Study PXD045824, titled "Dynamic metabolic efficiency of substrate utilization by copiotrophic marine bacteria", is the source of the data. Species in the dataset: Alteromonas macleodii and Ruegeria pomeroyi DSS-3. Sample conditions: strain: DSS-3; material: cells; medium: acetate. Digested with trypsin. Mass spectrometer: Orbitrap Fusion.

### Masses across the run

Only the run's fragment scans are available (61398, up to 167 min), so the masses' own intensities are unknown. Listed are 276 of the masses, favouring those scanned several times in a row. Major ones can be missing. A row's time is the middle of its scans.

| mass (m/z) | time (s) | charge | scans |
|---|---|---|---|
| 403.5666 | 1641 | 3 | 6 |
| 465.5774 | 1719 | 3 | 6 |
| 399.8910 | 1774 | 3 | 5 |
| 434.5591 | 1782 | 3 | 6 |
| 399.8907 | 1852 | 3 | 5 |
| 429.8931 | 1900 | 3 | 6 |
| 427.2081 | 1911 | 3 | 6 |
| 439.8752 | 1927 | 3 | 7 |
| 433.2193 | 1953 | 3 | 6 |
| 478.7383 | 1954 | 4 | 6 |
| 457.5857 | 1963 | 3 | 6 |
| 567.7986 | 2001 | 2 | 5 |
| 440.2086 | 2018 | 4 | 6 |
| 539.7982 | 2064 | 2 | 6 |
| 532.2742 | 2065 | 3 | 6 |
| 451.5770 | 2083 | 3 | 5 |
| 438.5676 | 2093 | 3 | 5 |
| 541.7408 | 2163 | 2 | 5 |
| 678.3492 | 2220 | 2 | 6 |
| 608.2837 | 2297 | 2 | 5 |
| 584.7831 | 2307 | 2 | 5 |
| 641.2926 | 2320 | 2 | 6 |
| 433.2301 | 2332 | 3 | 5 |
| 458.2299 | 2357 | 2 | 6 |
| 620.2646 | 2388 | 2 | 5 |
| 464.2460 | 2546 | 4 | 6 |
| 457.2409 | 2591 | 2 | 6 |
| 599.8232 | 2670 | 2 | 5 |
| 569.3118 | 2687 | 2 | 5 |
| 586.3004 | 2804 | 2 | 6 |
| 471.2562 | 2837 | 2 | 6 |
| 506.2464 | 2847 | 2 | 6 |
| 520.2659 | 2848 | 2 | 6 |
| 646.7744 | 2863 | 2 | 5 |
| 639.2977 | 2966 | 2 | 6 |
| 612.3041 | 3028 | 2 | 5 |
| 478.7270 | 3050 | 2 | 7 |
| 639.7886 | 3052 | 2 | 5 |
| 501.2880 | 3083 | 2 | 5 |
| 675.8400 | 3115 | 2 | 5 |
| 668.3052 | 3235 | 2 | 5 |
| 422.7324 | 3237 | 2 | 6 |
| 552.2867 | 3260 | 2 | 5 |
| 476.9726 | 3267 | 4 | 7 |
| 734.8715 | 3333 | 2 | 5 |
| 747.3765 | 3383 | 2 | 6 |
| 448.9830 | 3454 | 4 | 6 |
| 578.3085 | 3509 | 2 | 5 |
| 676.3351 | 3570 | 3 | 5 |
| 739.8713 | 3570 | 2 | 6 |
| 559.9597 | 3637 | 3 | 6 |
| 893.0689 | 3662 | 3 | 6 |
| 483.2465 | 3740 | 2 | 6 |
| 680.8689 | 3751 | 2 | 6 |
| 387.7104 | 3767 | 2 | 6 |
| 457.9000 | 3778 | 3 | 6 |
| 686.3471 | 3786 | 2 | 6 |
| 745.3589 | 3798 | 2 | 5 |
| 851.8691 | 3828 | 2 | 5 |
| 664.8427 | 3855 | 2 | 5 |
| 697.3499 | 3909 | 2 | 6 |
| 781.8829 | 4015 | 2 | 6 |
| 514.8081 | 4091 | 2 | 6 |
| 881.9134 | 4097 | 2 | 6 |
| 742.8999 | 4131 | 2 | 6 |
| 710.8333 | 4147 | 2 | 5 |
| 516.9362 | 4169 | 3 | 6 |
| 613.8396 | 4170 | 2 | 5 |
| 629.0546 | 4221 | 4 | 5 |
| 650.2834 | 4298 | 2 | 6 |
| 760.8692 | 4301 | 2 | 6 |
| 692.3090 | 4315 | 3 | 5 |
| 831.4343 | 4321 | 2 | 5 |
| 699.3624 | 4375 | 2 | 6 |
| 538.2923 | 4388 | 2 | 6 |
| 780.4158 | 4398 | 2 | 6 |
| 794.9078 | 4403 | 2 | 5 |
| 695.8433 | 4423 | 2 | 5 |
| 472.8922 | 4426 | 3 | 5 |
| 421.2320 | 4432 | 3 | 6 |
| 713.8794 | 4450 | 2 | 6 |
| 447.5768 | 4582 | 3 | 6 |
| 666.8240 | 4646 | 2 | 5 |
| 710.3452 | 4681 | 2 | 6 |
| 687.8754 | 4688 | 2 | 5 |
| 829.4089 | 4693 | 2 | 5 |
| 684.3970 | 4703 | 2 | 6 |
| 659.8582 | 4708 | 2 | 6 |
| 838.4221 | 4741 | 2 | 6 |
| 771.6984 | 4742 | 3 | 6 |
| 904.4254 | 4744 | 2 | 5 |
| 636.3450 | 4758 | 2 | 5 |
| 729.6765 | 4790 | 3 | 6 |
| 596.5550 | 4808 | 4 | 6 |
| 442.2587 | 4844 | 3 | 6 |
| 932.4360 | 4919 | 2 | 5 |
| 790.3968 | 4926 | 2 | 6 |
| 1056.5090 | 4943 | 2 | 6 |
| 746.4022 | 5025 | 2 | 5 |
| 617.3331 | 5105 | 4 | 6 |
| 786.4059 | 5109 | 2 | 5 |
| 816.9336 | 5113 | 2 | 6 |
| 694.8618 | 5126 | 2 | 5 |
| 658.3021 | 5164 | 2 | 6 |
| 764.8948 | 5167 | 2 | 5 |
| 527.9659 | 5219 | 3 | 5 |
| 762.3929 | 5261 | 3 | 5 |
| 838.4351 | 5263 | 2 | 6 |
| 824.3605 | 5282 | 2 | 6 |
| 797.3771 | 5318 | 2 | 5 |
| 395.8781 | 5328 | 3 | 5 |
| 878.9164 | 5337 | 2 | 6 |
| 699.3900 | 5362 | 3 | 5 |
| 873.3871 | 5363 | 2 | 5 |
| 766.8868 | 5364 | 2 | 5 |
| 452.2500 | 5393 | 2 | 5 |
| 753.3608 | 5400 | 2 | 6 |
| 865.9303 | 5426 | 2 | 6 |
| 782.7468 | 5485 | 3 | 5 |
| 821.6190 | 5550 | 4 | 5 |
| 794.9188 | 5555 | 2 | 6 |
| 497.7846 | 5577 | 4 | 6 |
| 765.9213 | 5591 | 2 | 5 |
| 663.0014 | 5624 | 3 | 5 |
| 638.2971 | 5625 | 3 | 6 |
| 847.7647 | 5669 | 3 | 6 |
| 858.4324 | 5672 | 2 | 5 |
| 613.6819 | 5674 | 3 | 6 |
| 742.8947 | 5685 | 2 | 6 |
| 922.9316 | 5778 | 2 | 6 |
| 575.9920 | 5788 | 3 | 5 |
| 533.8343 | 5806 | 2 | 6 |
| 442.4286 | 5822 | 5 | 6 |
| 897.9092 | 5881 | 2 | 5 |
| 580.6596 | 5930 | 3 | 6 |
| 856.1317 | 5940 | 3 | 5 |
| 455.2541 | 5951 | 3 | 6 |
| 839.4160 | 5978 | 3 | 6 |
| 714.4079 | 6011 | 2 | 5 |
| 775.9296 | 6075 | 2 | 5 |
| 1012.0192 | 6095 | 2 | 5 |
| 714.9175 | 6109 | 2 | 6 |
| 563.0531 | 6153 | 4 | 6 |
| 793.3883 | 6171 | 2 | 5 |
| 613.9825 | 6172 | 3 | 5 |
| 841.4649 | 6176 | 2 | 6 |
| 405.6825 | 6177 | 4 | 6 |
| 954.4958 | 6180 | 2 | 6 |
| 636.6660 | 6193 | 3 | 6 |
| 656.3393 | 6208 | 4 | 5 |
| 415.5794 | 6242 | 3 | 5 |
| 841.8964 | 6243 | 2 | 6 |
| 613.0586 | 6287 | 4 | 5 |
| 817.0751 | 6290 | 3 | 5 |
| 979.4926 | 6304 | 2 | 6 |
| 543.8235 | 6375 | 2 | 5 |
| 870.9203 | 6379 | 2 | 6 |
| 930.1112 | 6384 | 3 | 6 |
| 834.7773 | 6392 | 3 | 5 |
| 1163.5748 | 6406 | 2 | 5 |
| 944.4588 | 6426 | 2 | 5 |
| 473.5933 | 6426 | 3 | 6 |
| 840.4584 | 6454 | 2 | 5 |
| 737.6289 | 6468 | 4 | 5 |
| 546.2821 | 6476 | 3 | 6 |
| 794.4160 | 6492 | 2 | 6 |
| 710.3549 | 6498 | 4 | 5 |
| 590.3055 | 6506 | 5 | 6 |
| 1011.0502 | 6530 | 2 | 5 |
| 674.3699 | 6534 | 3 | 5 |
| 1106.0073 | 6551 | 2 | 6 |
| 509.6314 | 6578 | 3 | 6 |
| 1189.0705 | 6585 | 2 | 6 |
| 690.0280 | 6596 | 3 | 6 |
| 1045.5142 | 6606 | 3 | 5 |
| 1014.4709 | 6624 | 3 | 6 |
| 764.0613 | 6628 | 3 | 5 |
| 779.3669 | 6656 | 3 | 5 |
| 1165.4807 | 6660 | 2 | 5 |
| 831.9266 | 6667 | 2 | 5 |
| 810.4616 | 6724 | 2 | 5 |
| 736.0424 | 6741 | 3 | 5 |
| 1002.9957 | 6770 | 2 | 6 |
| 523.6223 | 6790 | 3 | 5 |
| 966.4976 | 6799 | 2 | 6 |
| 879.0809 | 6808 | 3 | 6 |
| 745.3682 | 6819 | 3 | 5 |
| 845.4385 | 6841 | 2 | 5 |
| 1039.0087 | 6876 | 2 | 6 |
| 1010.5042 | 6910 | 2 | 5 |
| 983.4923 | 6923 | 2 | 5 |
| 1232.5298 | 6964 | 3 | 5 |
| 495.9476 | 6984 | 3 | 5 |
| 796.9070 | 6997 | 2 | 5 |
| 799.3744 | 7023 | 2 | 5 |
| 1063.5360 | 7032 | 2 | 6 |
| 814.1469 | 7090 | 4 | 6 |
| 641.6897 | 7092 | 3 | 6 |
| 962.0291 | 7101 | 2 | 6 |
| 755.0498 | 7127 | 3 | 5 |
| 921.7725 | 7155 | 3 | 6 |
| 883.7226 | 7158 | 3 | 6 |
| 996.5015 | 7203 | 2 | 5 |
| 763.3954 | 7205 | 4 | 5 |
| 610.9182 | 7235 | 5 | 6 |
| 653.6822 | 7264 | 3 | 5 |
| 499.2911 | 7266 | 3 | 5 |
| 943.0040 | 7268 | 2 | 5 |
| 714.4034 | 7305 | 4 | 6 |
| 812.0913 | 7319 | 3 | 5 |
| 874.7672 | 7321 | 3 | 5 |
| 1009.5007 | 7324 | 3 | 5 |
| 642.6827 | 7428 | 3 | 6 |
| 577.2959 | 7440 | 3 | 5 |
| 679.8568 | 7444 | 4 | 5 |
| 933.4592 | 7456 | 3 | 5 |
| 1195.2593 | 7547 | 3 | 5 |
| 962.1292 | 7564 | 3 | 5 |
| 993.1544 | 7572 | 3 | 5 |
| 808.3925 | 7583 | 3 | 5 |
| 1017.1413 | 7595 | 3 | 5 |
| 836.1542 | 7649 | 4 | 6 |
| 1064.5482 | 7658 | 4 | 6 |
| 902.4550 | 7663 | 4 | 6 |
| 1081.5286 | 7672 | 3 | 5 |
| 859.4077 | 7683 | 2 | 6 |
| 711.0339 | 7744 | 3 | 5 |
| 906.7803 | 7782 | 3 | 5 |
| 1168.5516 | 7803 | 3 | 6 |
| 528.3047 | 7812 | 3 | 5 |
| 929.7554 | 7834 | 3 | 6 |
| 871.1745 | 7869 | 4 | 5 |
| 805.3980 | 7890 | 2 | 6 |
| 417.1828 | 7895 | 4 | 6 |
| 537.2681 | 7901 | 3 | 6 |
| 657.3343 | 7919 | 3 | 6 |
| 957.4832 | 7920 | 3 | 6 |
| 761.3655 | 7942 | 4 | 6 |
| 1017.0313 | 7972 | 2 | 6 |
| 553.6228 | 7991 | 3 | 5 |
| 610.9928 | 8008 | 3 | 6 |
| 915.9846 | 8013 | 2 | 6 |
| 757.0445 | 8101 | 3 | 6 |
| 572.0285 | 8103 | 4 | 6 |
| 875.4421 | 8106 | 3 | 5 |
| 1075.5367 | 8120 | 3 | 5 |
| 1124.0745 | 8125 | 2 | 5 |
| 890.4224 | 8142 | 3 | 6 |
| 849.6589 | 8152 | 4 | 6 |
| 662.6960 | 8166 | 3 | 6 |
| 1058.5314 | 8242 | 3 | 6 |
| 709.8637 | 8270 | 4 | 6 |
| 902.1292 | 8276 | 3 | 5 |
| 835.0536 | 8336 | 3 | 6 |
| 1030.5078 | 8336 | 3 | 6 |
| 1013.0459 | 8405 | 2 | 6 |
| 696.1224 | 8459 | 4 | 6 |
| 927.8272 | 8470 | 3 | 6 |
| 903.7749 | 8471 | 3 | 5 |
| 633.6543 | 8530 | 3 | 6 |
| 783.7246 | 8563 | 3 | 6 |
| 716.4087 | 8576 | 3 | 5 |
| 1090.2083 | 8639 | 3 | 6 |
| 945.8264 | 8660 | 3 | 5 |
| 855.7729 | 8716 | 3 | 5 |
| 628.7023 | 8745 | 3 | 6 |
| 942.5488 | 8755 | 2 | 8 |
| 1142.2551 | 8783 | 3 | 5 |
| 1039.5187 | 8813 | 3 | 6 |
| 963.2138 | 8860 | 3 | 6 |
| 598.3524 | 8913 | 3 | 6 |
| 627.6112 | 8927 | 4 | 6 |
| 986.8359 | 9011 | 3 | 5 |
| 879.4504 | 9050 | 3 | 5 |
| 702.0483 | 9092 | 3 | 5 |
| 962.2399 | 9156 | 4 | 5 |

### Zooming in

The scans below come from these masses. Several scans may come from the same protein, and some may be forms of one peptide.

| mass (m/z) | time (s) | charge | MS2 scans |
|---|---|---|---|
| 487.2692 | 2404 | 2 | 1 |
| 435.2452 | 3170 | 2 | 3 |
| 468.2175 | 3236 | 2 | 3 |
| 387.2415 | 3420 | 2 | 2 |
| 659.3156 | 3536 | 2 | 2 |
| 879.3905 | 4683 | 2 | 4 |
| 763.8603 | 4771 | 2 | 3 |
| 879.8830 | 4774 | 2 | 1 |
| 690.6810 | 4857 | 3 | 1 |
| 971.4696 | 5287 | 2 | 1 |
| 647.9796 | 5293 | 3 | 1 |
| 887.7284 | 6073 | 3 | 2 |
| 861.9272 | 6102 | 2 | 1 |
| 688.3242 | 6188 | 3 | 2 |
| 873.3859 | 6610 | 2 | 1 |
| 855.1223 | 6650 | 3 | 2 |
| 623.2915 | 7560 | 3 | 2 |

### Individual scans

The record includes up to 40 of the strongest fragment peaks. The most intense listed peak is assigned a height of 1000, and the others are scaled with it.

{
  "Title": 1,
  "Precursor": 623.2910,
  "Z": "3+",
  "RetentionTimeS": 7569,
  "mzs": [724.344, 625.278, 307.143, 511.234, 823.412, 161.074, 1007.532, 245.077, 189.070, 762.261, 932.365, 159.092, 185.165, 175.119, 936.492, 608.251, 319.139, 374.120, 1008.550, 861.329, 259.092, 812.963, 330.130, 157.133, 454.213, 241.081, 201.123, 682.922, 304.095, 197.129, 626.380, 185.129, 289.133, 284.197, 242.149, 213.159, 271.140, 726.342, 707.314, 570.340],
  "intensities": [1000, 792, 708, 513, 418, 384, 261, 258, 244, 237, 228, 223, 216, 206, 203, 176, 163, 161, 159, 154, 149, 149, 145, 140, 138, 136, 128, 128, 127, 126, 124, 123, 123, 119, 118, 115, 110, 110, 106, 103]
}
What it could be: {"GMDEEEAVALVVNGFC[Carbamidomethyl]K": "99%"}
Ion assignments: 724.344 [y6], 625.278 [y5], 307.143 [y2], 511.234 [y4], 823.412 [y7], 161.074 [a2], 1007.532 [y9], 245.077 [DE internal], 189.070 [b2], 762.261 [b7], 932.365 [b9], 185.165 [LV-CO internal], 936.492 [y8], 608.251 [y5-NH3], 319.139 [NGF internal], 374.120 [DEE internal], 861.329 [b8], 259.092 [EE internal], 330.130 [EEA internal], 157.133 [AL-CO internal], 454.213 [y3], 241.081 [EE-H2O internal], 304.095 [b3], 185.129 [AL internal], 289.133 [y2-H2O], 284.197 [VAL internal], 242.149 [AVA internal], 213.159 [LV internal], 271.140 [VNG internal], 707.314 [y6-NH3]

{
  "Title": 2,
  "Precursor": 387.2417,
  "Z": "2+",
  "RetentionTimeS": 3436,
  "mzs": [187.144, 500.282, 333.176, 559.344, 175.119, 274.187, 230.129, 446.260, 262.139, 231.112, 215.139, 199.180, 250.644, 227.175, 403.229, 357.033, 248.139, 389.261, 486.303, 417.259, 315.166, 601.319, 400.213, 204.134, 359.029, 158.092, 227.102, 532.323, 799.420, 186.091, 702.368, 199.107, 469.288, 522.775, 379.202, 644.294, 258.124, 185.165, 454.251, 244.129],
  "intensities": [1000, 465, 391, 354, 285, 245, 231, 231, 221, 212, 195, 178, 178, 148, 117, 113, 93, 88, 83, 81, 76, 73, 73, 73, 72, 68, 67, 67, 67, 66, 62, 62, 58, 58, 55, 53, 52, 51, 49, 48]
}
What it could be: {"TLIIADK": "98%"}
Ion assignments: 187.144 [a2], 333.176 [y3], 559.344 [y5], 446.260 [y4], 262.139 [y2], 215.139 [b2], 199.180 [LI-CO internal], 227.175 [LI internal], 315.166 [y3-H2O], 244.129 [y2-H2O]

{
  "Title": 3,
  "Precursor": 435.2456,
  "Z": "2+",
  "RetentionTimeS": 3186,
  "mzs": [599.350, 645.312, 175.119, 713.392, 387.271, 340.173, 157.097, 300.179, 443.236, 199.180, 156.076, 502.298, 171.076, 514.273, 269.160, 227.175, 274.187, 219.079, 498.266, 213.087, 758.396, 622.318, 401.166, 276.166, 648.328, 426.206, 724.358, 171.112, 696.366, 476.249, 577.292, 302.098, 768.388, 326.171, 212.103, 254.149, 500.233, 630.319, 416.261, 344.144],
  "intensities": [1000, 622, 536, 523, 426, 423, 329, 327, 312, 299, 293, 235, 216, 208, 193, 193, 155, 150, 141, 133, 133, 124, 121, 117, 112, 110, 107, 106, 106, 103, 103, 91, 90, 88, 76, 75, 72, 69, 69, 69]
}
What it could be: {"GVNPDIVR": "99%"}
Ion assignments: 599.350 [y5], 175.119 [y1], 713.392 [y6], 387.271 [y3], 157.097 [b2], 300.179 [y5 2+], 502.298 [y4], 274.187 [y2], 213.087 [PD internal], 696.366 [y6-NH3], 326.171 [PDI internal], 212.103 [NP internal]

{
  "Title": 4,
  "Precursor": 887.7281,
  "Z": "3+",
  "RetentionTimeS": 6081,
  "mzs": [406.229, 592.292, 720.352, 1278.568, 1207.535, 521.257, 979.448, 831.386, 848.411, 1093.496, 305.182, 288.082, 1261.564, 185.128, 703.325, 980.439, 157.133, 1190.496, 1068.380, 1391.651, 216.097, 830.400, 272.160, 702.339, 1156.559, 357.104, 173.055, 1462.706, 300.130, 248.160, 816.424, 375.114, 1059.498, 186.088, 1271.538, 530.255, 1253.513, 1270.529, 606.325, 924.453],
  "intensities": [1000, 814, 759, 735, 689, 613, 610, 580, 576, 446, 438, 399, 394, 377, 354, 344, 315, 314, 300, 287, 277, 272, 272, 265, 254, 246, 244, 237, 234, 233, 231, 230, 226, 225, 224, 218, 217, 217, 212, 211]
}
What it could be: {"GDDSQGEFYSIAIANNMQQADTGTK": "99%"}
Ion assignments: 406.229 [y4], 592.292 [y6], 720.352 [y7], 1278.568 [y12], 1207.535 [y11], 521.257 [y5], 979.448 [y9], 831.386 [y8-NH3], 848.411 [y8], 1093.496 [y10], 305.182 [y3], 288.082 [b3], 185.128 [IA internal], 703.325 [y7-NH3], 157.133 [IA-CO internal], 1190.496 [y11-NH3], 1068.380 [b10-H2O], 1391.651 [y13], 216.097 [SQ internal], 830.400 [y8-H2O], 272.160 [SIA internal], 702.339 [y7-H2O], 357.104 [b4-H2O], 173.055 [b2], 1462.706 [y14], 300.130 [ANN internal], 248.160 [y2], 375.114 [b4], 186.088 [QG internal], 1271.538 [b12 M+1], 1270.529 [b12]

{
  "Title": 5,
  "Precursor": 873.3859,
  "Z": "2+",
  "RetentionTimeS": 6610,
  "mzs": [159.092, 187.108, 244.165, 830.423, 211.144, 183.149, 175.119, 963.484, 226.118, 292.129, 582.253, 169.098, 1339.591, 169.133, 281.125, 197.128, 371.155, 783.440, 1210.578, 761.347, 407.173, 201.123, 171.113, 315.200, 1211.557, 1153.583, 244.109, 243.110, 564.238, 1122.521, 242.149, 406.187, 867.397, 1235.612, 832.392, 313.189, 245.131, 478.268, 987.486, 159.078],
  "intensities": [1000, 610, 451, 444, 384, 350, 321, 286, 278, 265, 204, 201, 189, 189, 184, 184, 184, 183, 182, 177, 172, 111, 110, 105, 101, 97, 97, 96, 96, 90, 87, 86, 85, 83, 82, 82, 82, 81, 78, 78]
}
What it could be: {"YGWETEIEMEYAPK": "90%"}
Ion assignments: 159.092 [Imm-W], 244.165 [y2], 1339.591 [y11], 1210.578 [y10], 407.173 [b3], 315.200 [y3], 867.397 [y7], 478.268 [y4]

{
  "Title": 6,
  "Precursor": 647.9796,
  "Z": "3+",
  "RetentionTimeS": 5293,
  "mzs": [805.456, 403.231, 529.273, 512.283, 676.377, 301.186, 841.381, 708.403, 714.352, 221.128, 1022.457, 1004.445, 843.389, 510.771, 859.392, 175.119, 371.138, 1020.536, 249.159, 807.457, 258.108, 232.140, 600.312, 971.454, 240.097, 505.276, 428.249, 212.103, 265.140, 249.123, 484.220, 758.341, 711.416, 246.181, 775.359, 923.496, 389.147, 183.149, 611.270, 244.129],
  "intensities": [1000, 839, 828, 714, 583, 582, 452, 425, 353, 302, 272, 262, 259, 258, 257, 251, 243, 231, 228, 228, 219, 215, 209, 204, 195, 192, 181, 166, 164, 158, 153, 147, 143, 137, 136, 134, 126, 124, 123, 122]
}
What it could be: {"EQMILAGVEGAENAPAEGR": "99%"}
Ion assignments: 529.273 [y5], 714.352 [y7], 843.389 [y8], 175.119 [y1], 371.138 [b3-H2O], 258.108 [b2], 232.140 [y2], 600.312 [y6], 971.454 [y10], 240.097 [b2-H2O], 265.140 [y5 2+], 484.220 [b4-H2O], 389.147 [b3]
Probable co-eluting peptide: AVTHSDFTYLPPVPNPGK [z=3] - 301.186 [y3], 512.283 [y5], 708.403 [y7], 758.341 [b7], 805.456 [y8], 859.392 [b8], 1022.457 [b9]

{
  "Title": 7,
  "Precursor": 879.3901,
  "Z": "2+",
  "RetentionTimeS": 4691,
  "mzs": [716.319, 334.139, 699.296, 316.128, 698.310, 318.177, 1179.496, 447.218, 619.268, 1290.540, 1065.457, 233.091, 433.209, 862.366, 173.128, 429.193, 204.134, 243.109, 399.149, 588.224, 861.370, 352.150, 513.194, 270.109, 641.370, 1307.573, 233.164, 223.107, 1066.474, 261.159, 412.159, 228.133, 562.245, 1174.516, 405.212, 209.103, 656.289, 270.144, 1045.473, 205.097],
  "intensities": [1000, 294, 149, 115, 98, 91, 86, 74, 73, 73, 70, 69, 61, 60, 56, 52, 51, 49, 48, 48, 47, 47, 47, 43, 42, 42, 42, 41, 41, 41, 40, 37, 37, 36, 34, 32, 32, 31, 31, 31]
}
What it could be: {"YSTVQNWYPGDENGK": "99%"}
Ion assignments: 716.319 [y7], 334.139 [b3-H2O], 699.296 [y7-NH3], 698.310 [y7-H2O], 318.177 [y3], 1179.496 [y10], 447.218 [y4], 619.268 [y6], 1290.540 [y11-NH3], 1065.457 [y9], 233.091 [b2-H2O], 433.209 [b4-H2O], 862.366 [b7-NH3], 204.134 [y2], 243.109 [QN internal], 399.149 [PGDE internal], 861.370 [y8-H2O], 352.150 [b3], 513.194 [PGDEN internal], 270.109 [PGD internal], 1307.573 [y11], 223.107 [a2], 228.133 [VQ internal], 562.245 [y5]

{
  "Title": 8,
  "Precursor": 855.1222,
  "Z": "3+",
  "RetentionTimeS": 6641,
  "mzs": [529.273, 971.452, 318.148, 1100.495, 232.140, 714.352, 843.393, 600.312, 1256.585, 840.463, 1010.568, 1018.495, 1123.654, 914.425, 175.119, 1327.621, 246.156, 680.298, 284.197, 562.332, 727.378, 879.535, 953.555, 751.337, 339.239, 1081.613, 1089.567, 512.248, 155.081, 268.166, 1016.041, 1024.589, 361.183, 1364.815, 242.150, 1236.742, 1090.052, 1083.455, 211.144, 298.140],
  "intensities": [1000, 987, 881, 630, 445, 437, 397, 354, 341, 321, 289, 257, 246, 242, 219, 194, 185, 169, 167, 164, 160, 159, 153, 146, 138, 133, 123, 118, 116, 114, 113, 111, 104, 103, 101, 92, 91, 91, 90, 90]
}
Compared with scan 6, this peptide measures about 621.43 Da heavier. The peaks in common include that scan's y1, y2, y5, y6, y7, y8 and y10. Moved by the same mass: that scan's b2 to 879.535 (b8 here), b3 to 1010.568 (b9 here).
What it could be: {"LGIPLKEQMILAGVEGAENAPAEGR": "99%"}
Ion assignments: 529.273 [y5], 971.452 [y10], 1100.495 [y11], 232.140 [y2], 714.352 [y7], 843.393 [y8], 600.312 [y6], 1256.585 [y13], 1010.568 [b9], 1123.654 [b10], 914.425 [y9], 175.119 [y1], 1327.621 [y14], 284.197 [b3], 562.332 [b10 2+], 727.378 [PLKEQM internal], 879.535 [b8], 339.239 [PLK internal], 512.248 [y5-NH3], 268.166 [GIP internal], 361.183 [y3], 242.150 [LAG internal], 1236.742 [b11], 211.144 [IP internal], 298.140 [PAE internal]

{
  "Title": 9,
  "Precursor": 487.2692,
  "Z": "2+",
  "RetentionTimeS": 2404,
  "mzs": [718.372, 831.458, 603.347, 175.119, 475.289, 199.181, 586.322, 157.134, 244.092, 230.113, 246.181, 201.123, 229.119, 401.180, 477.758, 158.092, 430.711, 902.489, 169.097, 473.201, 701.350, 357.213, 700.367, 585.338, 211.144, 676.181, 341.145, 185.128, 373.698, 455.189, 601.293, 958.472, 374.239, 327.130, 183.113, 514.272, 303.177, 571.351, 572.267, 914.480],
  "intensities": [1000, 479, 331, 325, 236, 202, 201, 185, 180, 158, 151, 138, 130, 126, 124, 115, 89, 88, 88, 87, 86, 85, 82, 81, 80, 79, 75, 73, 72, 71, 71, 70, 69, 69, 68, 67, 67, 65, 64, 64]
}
What it could be: {"AALDQTQVK": "99%"}
Ion assignments: 718.372 [y6], 831.458 [y7], 603.347 [y5], 475.289 [y4], 586.322 [y5-NH3], 157.134 [AL-CO internal], 244.092 [DQ internal], 230.113 [QT internal], 246.181 [y2], 201.123 [LD-CO internal], 229.119 [LD internal], 902.489 [y8], 473.201 [DQTQ internal], 701.350 [y6-NH3], 357.213 [y3-NH3], 700.367 [y6-H2O], 585.338 [y5-H2O], 185.128 [AL internal], 374.239 [y3]

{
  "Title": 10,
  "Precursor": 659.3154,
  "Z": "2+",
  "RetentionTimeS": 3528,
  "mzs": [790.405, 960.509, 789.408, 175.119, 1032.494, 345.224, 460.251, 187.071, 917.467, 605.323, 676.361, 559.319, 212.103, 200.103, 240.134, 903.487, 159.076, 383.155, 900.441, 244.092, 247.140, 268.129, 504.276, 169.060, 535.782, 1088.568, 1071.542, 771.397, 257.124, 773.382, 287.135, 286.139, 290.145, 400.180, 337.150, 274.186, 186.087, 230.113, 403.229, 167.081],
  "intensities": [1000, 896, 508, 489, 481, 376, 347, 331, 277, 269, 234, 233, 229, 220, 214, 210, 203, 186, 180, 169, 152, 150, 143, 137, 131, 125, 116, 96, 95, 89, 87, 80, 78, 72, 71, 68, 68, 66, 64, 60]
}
What it could be: {"EGVDQETVDAVR": "99%"}
Ion assignments: 789.408 [y7], 175.119 [y1], 1032.494 [y9], 345.224 [y3], 460.251 [y4], 187.071 [b2], 917.467 [y8], 559.319 [y5], 159.076 [a2], 383.155 [b4-H2O], 900.441 [y8-NH3], 244.092 [DQ internal], 268.129 [b3-H2O], 169.060 [b2-H2O], 771.397 [y7-H2O], 286.139 [b3], 400.180 [GVDQ internal], 274.186 [y2]
Probable co-eluting peptide: ASAQGINATTLDR [z=2] - 230.113 [b3], 290.145 [y2], 403.229 [y3], 504.276 [y4], 605.323 [y5], 676.361 [y6], 790.405 [y7], 903.487 [y8], 960.509 [y9], 1088.568 [y10]

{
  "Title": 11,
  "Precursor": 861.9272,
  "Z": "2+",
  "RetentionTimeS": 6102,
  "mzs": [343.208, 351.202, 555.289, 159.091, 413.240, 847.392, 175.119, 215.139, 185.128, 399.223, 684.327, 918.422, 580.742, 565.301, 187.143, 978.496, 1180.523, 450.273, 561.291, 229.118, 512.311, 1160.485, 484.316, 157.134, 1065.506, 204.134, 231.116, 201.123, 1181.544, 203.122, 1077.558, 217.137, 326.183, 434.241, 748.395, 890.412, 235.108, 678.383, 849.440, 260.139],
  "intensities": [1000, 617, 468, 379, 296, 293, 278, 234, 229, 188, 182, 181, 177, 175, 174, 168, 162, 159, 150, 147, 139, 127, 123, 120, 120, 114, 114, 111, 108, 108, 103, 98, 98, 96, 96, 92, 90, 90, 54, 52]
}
What it could be: {"VMWTQVETGSAVTWK": "90%"}
Ion assignments: 159.091 [Imm-W], 978.496 [y9], 231.116 [b2], 203.122 [a2], 1077.558 [y10], 434.241 [y3], 748.395 [y7], 849.440 [y8]
Probable co-eluting peptide: LPAKDDM[Oxidation]EEDMLDFAYEPDPAR [z=3] - 175.119 [y1], 343.208 [y3], 555.289 [y5], 684.327 [y6], 847.392 [y7], 1065.506 [y9], 1160.485 [b10], 1180.523 [y10]

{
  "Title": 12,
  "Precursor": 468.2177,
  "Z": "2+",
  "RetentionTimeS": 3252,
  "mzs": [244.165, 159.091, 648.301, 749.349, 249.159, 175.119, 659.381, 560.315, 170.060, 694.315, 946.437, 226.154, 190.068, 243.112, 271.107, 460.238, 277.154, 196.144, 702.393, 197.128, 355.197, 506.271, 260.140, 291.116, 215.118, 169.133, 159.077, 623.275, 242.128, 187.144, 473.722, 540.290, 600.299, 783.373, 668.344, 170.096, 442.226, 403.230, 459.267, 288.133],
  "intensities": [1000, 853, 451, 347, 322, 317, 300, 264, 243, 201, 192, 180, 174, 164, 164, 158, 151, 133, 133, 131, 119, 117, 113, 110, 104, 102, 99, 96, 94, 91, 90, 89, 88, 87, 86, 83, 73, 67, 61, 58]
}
What it could be: {"WTGMSEPK": "99%"}
Ion assignments: 244.165 [y2], 159.091 [Imm-W], 648.301 [y6], 749.349 [y7], 226.154 [y2-H2O], 460.238 [y4], 355.197 [y3-H2O], 260.140 [a2], 159.077 [TG internal], 442.226 [y4-H2O], 288.133 [b2]

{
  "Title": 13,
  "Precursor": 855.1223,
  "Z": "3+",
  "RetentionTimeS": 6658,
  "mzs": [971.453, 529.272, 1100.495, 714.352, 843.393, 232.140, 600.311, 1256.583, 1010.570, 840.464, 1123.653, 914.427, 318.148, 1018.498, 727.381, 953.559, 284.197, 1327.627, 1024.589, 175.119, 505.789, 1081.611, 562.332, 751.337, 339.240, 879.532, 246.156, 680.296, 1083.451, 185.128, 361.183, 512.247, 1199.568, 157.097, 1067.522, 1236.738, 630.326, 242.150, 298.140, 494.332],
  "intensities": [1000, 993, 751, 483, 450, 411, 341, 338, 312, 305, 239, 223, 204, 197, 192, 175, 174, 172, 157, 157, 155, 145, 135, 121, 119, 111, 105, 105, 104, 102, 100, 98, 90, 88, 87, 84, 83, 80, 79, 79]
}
Same precursor as scan 8 and at about the same time. The peaks in common include that scan's y6, y7, y8, y9, y10, y11, y13 and y14.
What it could be: {"LGIPLKEQMILAGVEGAENAPAEGR": "99%"}
Ion assignments: 971.453 [y10], 529.272 [y5], 1100.495 [y11], 714.352 [y7], 843.393 [y8], 232.140 [y2], 600.311 [y6], 1256.583 [y13], 1010.570 [b9], 1123.653 [b10], 914.427 [y9], 727.381 [PLKEQM internal], 284.197 [b3], 1327.627 [y14], 175.119 [y1], 505.789 [b9 2+], 562.332 [b10 2+], 339.240 [PLK internal], 879.532 [b8], 185.128 [LA internal], 361.183 [y3], 512.247 [y5-NH3], 1199.568 [y12], 157.097 [GV internal], 1236.738 [b11], 242.150 [LAG internal], 298.140 [PAE internal], 494.332 [b5]

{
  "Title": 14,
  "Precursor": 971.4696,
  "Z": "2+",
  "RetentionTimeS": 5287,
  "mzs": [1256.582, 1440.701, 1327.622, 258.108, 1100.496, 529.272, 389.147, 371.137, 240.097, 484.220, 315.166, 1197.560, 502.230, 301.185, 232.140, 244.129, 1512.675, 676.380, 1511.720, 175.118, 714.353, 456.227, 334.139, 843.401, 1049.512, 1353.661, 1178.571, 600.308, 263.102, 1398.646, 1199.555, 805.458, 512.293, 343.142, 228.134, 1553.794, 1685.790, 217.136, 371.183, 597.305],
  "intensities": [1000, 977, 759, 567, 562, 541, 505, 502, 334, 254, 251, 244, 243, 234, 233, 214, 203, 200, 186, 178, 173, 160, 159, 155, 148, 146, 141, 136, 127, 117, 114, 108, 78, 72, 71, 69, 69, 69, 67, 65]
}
The same neutral mass as scan 6, in a different charge state and at about the same time. Recurring here: that scan's b2, b3, y1, y2, y5, y6, y7 and y8.
What it could be: {"EQMILAGVEGAENAPAEGR": "99%"}
Ion assignments: 1256.582 [y13], 1440.701 [y15], 1327.622 [y14], 258.108 [b2], 1100.496 [y11], 529.272 [y5], 389.147 [b3], 371.137 [b3-H2O], 240.097 [b2-H2O], 484.220 [b4-H2O], 502.230 [b4], 232.140 [y2], 175.118 [y1], 714.353 [y7], 843.401 [y8], 600.308 [y6], 1199.555 [y12], 228.134 [AGV internal], 1553.794 [y16], 597.305 [b5-H2O]
Probable co-eluting peptide: SGVAINGYEGGQMPLYQR [z=2] - 244.129 [b3], 315.166 [b4], 676.380 [y5], 1049.512 [y9], 1398.646 [y12]

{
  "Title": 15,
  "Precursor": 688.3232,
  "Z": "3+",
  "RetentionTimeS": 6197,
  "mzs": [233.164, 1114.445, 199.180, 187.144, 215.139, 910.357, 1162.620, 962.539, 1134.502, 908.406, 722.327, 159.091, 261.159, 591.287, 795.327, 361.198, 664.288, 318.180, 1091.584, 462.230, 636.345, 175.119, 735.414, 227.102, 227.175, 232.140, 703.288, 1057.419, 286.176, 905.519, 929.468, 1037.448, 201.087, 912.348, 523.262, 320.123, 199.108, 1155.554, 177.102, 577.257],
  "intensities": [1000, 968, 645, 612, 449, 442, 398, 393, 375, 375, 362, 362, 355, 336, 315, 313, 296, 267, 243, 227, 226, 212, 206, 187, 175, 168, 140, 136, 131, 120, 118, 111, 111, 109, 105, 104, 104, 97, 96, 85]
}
What it could be: {"LISDKNEEPEWMTEWR": "99%"}
Ion assignments: 199.180 [a2], 1134.502 [y8], 908.406 [y6], 722.327 [y5], 159.091 [Imm-W], 591.287 [y4], 361.198 [y2], 175.119 [y1], 227.175 [b2], 1037.448 [y7], 1155.554 [b10]
Probable co-eluting peptide: FLGFDMSDTEGR [z=2] - 232.140 [y2], 261.159 [b2], 318.180 [b3], 462.230 [y4], 577.257 [y5], 664.288 [y6], 795.327 [y7], 910.357 [y8], 1057.419 [y9], 1114.445 [y10]

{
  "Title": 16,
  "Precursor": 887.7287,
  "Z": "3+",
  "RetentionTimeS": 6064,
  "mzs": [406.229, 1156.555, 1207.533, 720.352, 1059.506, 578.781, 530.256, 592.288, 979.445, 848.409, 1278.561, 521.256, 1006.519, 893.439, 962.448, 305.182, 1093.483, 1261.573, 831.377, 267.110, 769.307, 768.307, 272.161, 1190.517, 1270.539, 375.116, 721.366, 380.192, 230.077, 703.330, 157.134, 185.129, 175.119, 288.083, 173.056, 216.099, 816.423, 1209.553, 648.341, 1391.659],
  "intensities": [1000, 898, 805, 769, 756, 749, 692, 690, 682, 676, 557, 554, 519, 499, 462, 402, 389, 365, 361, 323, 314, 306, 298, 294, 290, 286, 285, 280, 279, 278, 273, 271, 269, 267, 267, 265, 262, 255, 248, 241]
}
Same precursor as scan 4 and at about the same time. Shared peaks include that scan's y6, y7, y8, y9, y10, y11, y12 and y13.
What it could be: {"GDDSQGEFYSIAIANNMQQADTGTK": "99%"}
Ion assignments: 406.229 [y4], 1207.533 [y11], 720.352 [y7], 592.288 [y6], 979.445 [y9], 848.409 [y8], 1278.561 [y12], 521.256 [y5], 305.182 [y3], 1093.483 [y10], 831.377 [y8-NH3], 272.161 [SIA internal], 1190.517 [y11-NH3], 1270.539 [b12], 375.116 [b4], 703.330 [y7-NH3], 157.134 [IA-CO internal], 185.129 [IA internal], 288.083 [b3], 173.056 [b2], 216.099 [SQ internal], 1391.659 [y13]
Probable co-eluting peptide: EHIVLEGDIPSAMNPPPGC[Carbamidomethyl]PFQTR [z=3] - 175.119 [y1], 267.110 [b2], 380.192 [b3], 648.341 [y5], 893.439 [b8], 962.448 [y8], 1006.519 [b9], 1059.506 [y9], 1156.555 [y10]

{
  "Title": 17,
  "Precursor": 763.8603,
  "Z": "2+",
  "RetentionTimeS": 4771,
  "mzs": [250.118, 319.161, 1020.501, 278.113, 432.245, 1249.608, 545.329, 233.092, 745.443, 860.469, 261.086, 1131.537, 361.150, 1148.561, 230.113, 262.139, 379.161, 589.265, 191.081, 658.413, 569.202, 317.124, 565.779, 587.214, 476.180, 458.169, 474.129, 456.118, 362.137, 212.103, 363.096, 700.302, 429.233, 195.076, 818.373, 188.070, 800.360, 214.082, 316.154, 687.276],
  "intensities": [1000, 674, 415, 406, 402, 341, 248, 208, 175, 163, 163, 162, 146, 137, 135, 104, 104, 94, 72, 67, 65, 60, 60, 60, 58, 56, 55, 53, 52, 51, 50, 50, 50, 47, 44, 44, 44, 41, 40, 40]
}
What it could be: {"NYTQC[Carbamidomethyl]DSLLIGDK": "99%"}
Ion assignments: 250.118 [a2], 319.161 [y3], 1020.501 [y9], 278.113 [b2], 432.245 [y4], 1249.608 [y11], 545.329 [y5], 745.443 [y7], 860.469 [y8], 261.086 [b2-NH3], 1131.537 [y10-NH3], 361.150 [b3-H2O], 1148.561 [y10], 230.113 [TQ internal], 262.139 [y2], 379.161 [b3], 658.413 [y6], 565.779 [y10-H2O 2+], 476.180 [C[Carbamidomethyl]DSL internal], 362.137 [b3-NH3], 212.103 [TQ-H2O internal], 363.096 [C[Carbamidomethyl]DS internal], 429.233 [DSLL internal]

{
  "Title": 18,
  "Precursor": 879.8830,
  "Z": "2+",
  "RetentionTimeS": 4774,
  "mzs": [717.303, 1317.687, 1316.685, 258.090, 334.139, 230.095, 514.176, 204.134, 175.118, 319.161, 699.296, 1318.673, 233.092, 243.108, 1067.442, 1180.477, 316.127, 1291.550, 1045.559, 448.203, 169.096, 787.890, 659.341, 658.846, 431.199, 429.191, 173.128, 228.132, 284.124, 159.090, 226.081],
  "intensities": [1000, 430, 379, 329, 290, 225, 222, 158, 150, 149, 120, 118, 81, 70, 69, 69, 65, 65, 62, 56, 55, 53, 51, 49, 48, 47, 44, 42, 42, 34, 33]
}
Against scan 7, the neutral mass is about 0.99 Da heavier. Recurring here: that scan's y2. Moved by the same mass: scan 7's y3 to 319.161, y4 to 448.203, y7 to 717.303, y10 to 1180.477.
What it could be: {"YSTVQNWYPGDEN[Deamidated]GK": "90%"}
Ion assignments: 717.303 [y7], 334.139 [b3-H2O], 514.176 [PGDEN[Deamidated] internal], 204.134 [y2], 319.161 [y3], 699.296 [y7-H2O], 233.092 [b2-H2O], 243.108 [QN internal], 1180.477 [y10], 448.203 [y4], 228.132 [VQ internal], 159.090 [Imm-W]

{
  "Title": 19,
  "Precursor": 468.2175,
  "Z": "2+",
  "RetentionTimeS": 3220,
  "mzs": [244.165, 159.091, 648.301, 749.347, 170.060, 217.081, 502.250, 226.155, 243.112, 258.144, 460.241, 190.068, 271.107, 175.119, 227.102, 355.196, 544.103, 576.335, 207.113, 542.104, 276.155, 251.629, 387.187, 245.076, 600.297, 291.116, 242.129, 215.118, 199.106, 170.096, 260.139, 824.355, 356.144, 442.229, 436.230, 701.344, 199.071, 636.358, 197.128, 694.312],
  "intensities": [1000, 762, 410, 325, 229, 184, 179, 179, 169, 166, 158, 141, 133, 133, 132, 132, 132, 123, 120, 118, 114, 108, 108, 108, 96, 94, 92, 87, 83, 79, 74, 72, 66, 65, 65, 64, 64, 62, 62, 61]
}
Same precursor as scan 12. The peaks in common include scan 12's y2, y4, y6 and y7.
What it could be: {"WTGMSEPK": "99%"}
Ion assignments: 244.165 [y2], 159.091 [Imm-W], 648.301 [y6], 749.347 [y7], 217.081 [SE internal], 226.155 [y2-H2O], 460.241 [y4], 227.102 [EP internal], 355.196 [y3-H2O], 199.106 [EP-CO internal], 260.139 [a2], 442.229 [y4-H2O], 199.071 [SE-H2O internal]

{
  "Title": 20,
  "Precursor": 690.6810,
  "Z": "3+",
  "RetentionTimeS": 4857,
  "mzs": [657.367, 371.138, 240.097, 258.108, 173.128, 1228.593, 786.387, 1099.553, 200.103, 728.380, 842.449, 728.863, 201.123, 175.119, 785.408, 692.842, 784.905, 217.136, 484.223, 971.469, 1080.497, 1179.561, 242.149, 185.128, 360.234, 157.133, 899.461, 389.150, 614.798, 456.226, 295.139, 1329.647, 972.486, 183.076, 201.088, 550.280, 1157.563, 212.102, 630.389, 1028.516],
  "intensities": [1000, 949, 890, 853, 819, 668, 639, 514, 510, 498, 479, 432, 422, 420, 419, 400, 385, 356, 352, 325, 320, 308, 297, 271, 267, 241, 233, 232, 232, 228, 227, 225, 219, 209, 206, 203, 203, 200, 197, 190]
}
Compared with scan 14, this peptide measures about 128.10 Da heavier. The peaks in common include scan 14's b2 and b3. Moved by the same mass: scan 14's y2 to 360.234 (y3 here), y5 to 657.367 (y6 here).
What it could be: {"EQMILAGVEGAENAPAEGRK": "99%"}
Ion assignments: 657.367 [y6], 371.138 [b3-H2O], 240.097 [b2-H2O], 258.108 [b2], 1228.593 [b12], 1099.553 [b11], 842.449 [b8], 785.408 [y16 2+ M+1], 692.842 [y14 2+], 784.905 [y16 2+], 484.223 [b4-H2O], 971.469 [b9], 242.149 [LAG internal], 185.128 [LA internal], 360.234 [y3], 157.133 [LA-CO internal], 389.150 [b3], 614.798 [y12 2+], 183.076 [AE-H2O internal], 201.088 [AE internal], 550.280 [y11 2+], 1028.516 [b10]

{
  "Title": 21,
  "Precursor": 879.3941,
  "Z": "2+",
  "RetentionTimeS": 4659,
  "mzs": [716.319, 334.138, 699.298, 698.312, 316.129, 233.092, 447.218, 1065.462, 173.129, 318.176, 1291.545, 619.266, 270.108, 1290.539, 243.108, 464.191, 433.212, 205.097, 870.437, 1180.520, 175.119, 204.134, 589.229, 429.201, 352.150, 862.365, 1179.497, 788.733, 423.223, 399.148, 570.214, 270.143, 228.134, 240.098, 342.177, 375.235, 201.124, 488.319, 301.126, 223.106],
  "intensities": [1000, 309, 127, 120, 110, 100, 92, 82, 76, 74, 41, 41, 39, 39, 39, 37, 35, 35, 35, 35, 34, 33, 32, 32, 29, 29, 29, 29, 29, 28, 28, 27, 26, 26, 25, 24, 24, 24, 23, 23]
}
Same precursor as scan 7. Recurring here: scan 7's b3, y2, y3, y4, y6, y7, y9 and y10.
What it could be: {"YSTVQNWYPGDENGK": "99%"}
Ion assignments: 716.319 [y7], 334.138 [b3-H2O], 699.298 [y7-NH3], 698.312 [y7-H2O], 233.092 [b2-H2O], 447.218 [y4], 1065.462 [y9], 173.129 [TV-CO internal], 318.176 [y3], 1291.545 [y11-NH3 M+1], 619.266 [y6], 270.108 [PGD internal], 1290.539 [y11-NH3], 243.108 [QN internal], 464.191 [NWY internal], 204.134 [y2], 352.150 [b3], 862.365 [b7-NH3], 1179.497 [y10], 399.148 [PGDE internal], 570.214 [PGDENG internal], 228.134 [VQ internal], 342.177 [VQN internal], 201.124 [TV internal], 301.126 [NW internal], 223.106 [a2]

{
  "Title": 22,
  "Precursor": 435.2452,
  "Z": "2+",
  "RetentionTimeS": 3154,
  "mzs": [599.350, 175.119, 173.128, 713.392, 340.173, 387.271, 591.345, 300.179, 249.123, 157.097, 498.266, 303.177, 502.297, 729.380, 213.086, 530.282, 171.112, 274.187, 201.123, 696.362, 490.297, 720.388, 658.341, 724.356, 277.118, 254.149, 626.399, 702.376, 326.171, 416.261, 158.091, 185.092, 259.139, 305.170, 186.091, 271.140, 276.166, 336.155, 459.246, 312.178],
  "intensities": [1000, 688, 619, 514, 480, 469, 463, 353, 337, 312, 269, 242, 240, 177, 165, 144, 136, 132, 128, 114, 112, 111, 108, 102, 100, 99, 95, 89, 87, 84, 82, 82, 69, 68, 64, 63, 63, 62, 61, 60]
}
Same precursor as scan 3. Recurring here: that scan's b2, y1, y2, y3, y4, y5, y5 2+ and y6.
What it could be: {"GVNPDIVR": "99%"}
Ion assignments: 599.350 [y5], 175.119 [y1], 713.392 [y6], 387.271 [y3], 300.179 [y5 2+], 157.097 [b2], 502.297 [y4], 213.086 [PD internal], 274.187 [y2], 696.362 [y6-NH3], 326.171 [PDI internal], 158.091 [y1-NH3], 185.092 [PD-CO internal], 271.140 [b3]

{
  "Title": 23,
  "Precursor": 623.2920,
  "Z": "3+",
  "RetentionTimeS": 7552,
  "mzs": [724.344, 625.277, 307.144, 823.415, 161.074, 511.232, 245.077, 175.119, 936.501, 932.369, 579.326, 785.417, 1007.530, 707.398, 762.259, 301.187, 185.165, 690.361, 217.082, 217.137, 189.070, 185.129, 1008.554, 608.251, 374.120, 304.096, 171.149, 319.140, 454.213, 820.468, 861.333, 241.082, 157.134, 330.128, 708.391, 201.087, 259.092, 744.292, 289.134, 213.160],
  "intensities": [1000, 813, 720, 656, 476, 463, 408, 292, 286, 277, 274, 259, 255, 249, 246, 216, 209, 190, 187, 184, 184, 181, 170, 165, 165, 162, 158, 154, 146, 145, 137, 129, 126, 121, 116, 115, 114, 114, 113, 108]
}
Same precursor as scan 1 and at about the same time. Shared peaks include scan 1's y2, y3, y4, y5, y6, y7, y8 and y9.
What it could be: {"GMDEEEAVALVVNGFC[Carbamidomethyl]K": "99%"}
Ion assignments: 724.344 [y6], 625.277 [y5], 307.144 [y2], 823.415 [y7], 161.074 [a2], 511.232 [y4], 245.077 [DE internal], 936.501 [y8], 932.369 [b9], 1007.530 [y9], 762.259 [b7], 185.165 [LV-CO internal], 217.082 [DE-CO internal], 189.070 [b2], 185.129 [AL internal], 608.251 [y5-NH3], 374.120 [DEE internal], 304.096 [b3], 319.140 [NGF internal], 454.213 [y3], 861.333 [b8], 241.082 [EE-H2O internal], 157.134 [AL-CO internal], 330.128 [EEA internal], 201.087 [EA internal], 259.092 [EE internal], 289.134 [y2-H2O], 213.160 [LV internal]

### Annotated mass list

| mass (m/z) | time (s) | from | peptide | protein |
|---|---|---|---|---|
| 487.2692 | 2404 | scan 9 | AALDQTQVK | sufB |
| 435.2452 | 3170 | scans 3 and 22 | GVNPDIVR | sufB |
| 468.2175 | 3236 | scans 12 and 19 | WTGMSEPK | sufB |
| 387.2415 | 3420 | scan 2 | TLIIADK | sufB |
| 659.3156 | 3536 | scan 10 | EGVDQETVDAVR | sufB |
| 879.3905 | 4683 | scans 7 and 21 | YSTVQNWYPGDENGK | sufB |
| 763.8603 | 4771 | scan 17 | NYTQC[Carbamidomethyl]DSLLIGDK | sufB |
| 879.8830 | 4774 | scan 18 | YSTVQNWYPGDEN[Deamidated]GK | sufB |
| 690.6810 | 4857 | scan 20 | EQMILAGVEGAENAPAEGRK | sufB |
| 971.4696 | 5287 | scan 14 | EQMILAGVEGAENAPAEGR | sufB |
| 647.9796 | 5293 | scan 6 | EQMILAGVEGAENAPAEGR | sufB |
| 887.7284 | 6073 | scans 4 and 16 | GDDSQGEFYSIAIANNMQQADTGTK | sufB |
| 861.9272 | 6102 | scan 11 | VMWTQVETGSAVTWK | sufB |
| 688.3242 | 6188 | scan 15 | LISDKNEEPEWMTEWR | sufB |
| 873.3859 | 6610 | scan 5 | YGWETEIEMEYAPK | sufB |
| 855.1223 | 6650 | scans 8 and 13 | LGIPLKEQMILAGVEGAENAPAEGR | sufB |
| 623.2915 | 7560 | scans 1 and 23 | GMDEEEAVALVVNGFC[Carbamidomethyl]K | sufB |

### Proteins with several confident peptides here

- Scans 1, 2, 3, 4, 5, 6, 7, 8, 9, 10, 11, 12, 13, 14, 15, 16, 17, 18, 19, 20, 21, 22 and 23: 15 peptides of FeS assembly protein SufB (sufB, Q5LRV0). These scans cover residues 2-22, 29-66, 73-80, 124-149, 248-254, 291-305, 325-339, 347-371, 412-424 and 463-479 of its 506 residues.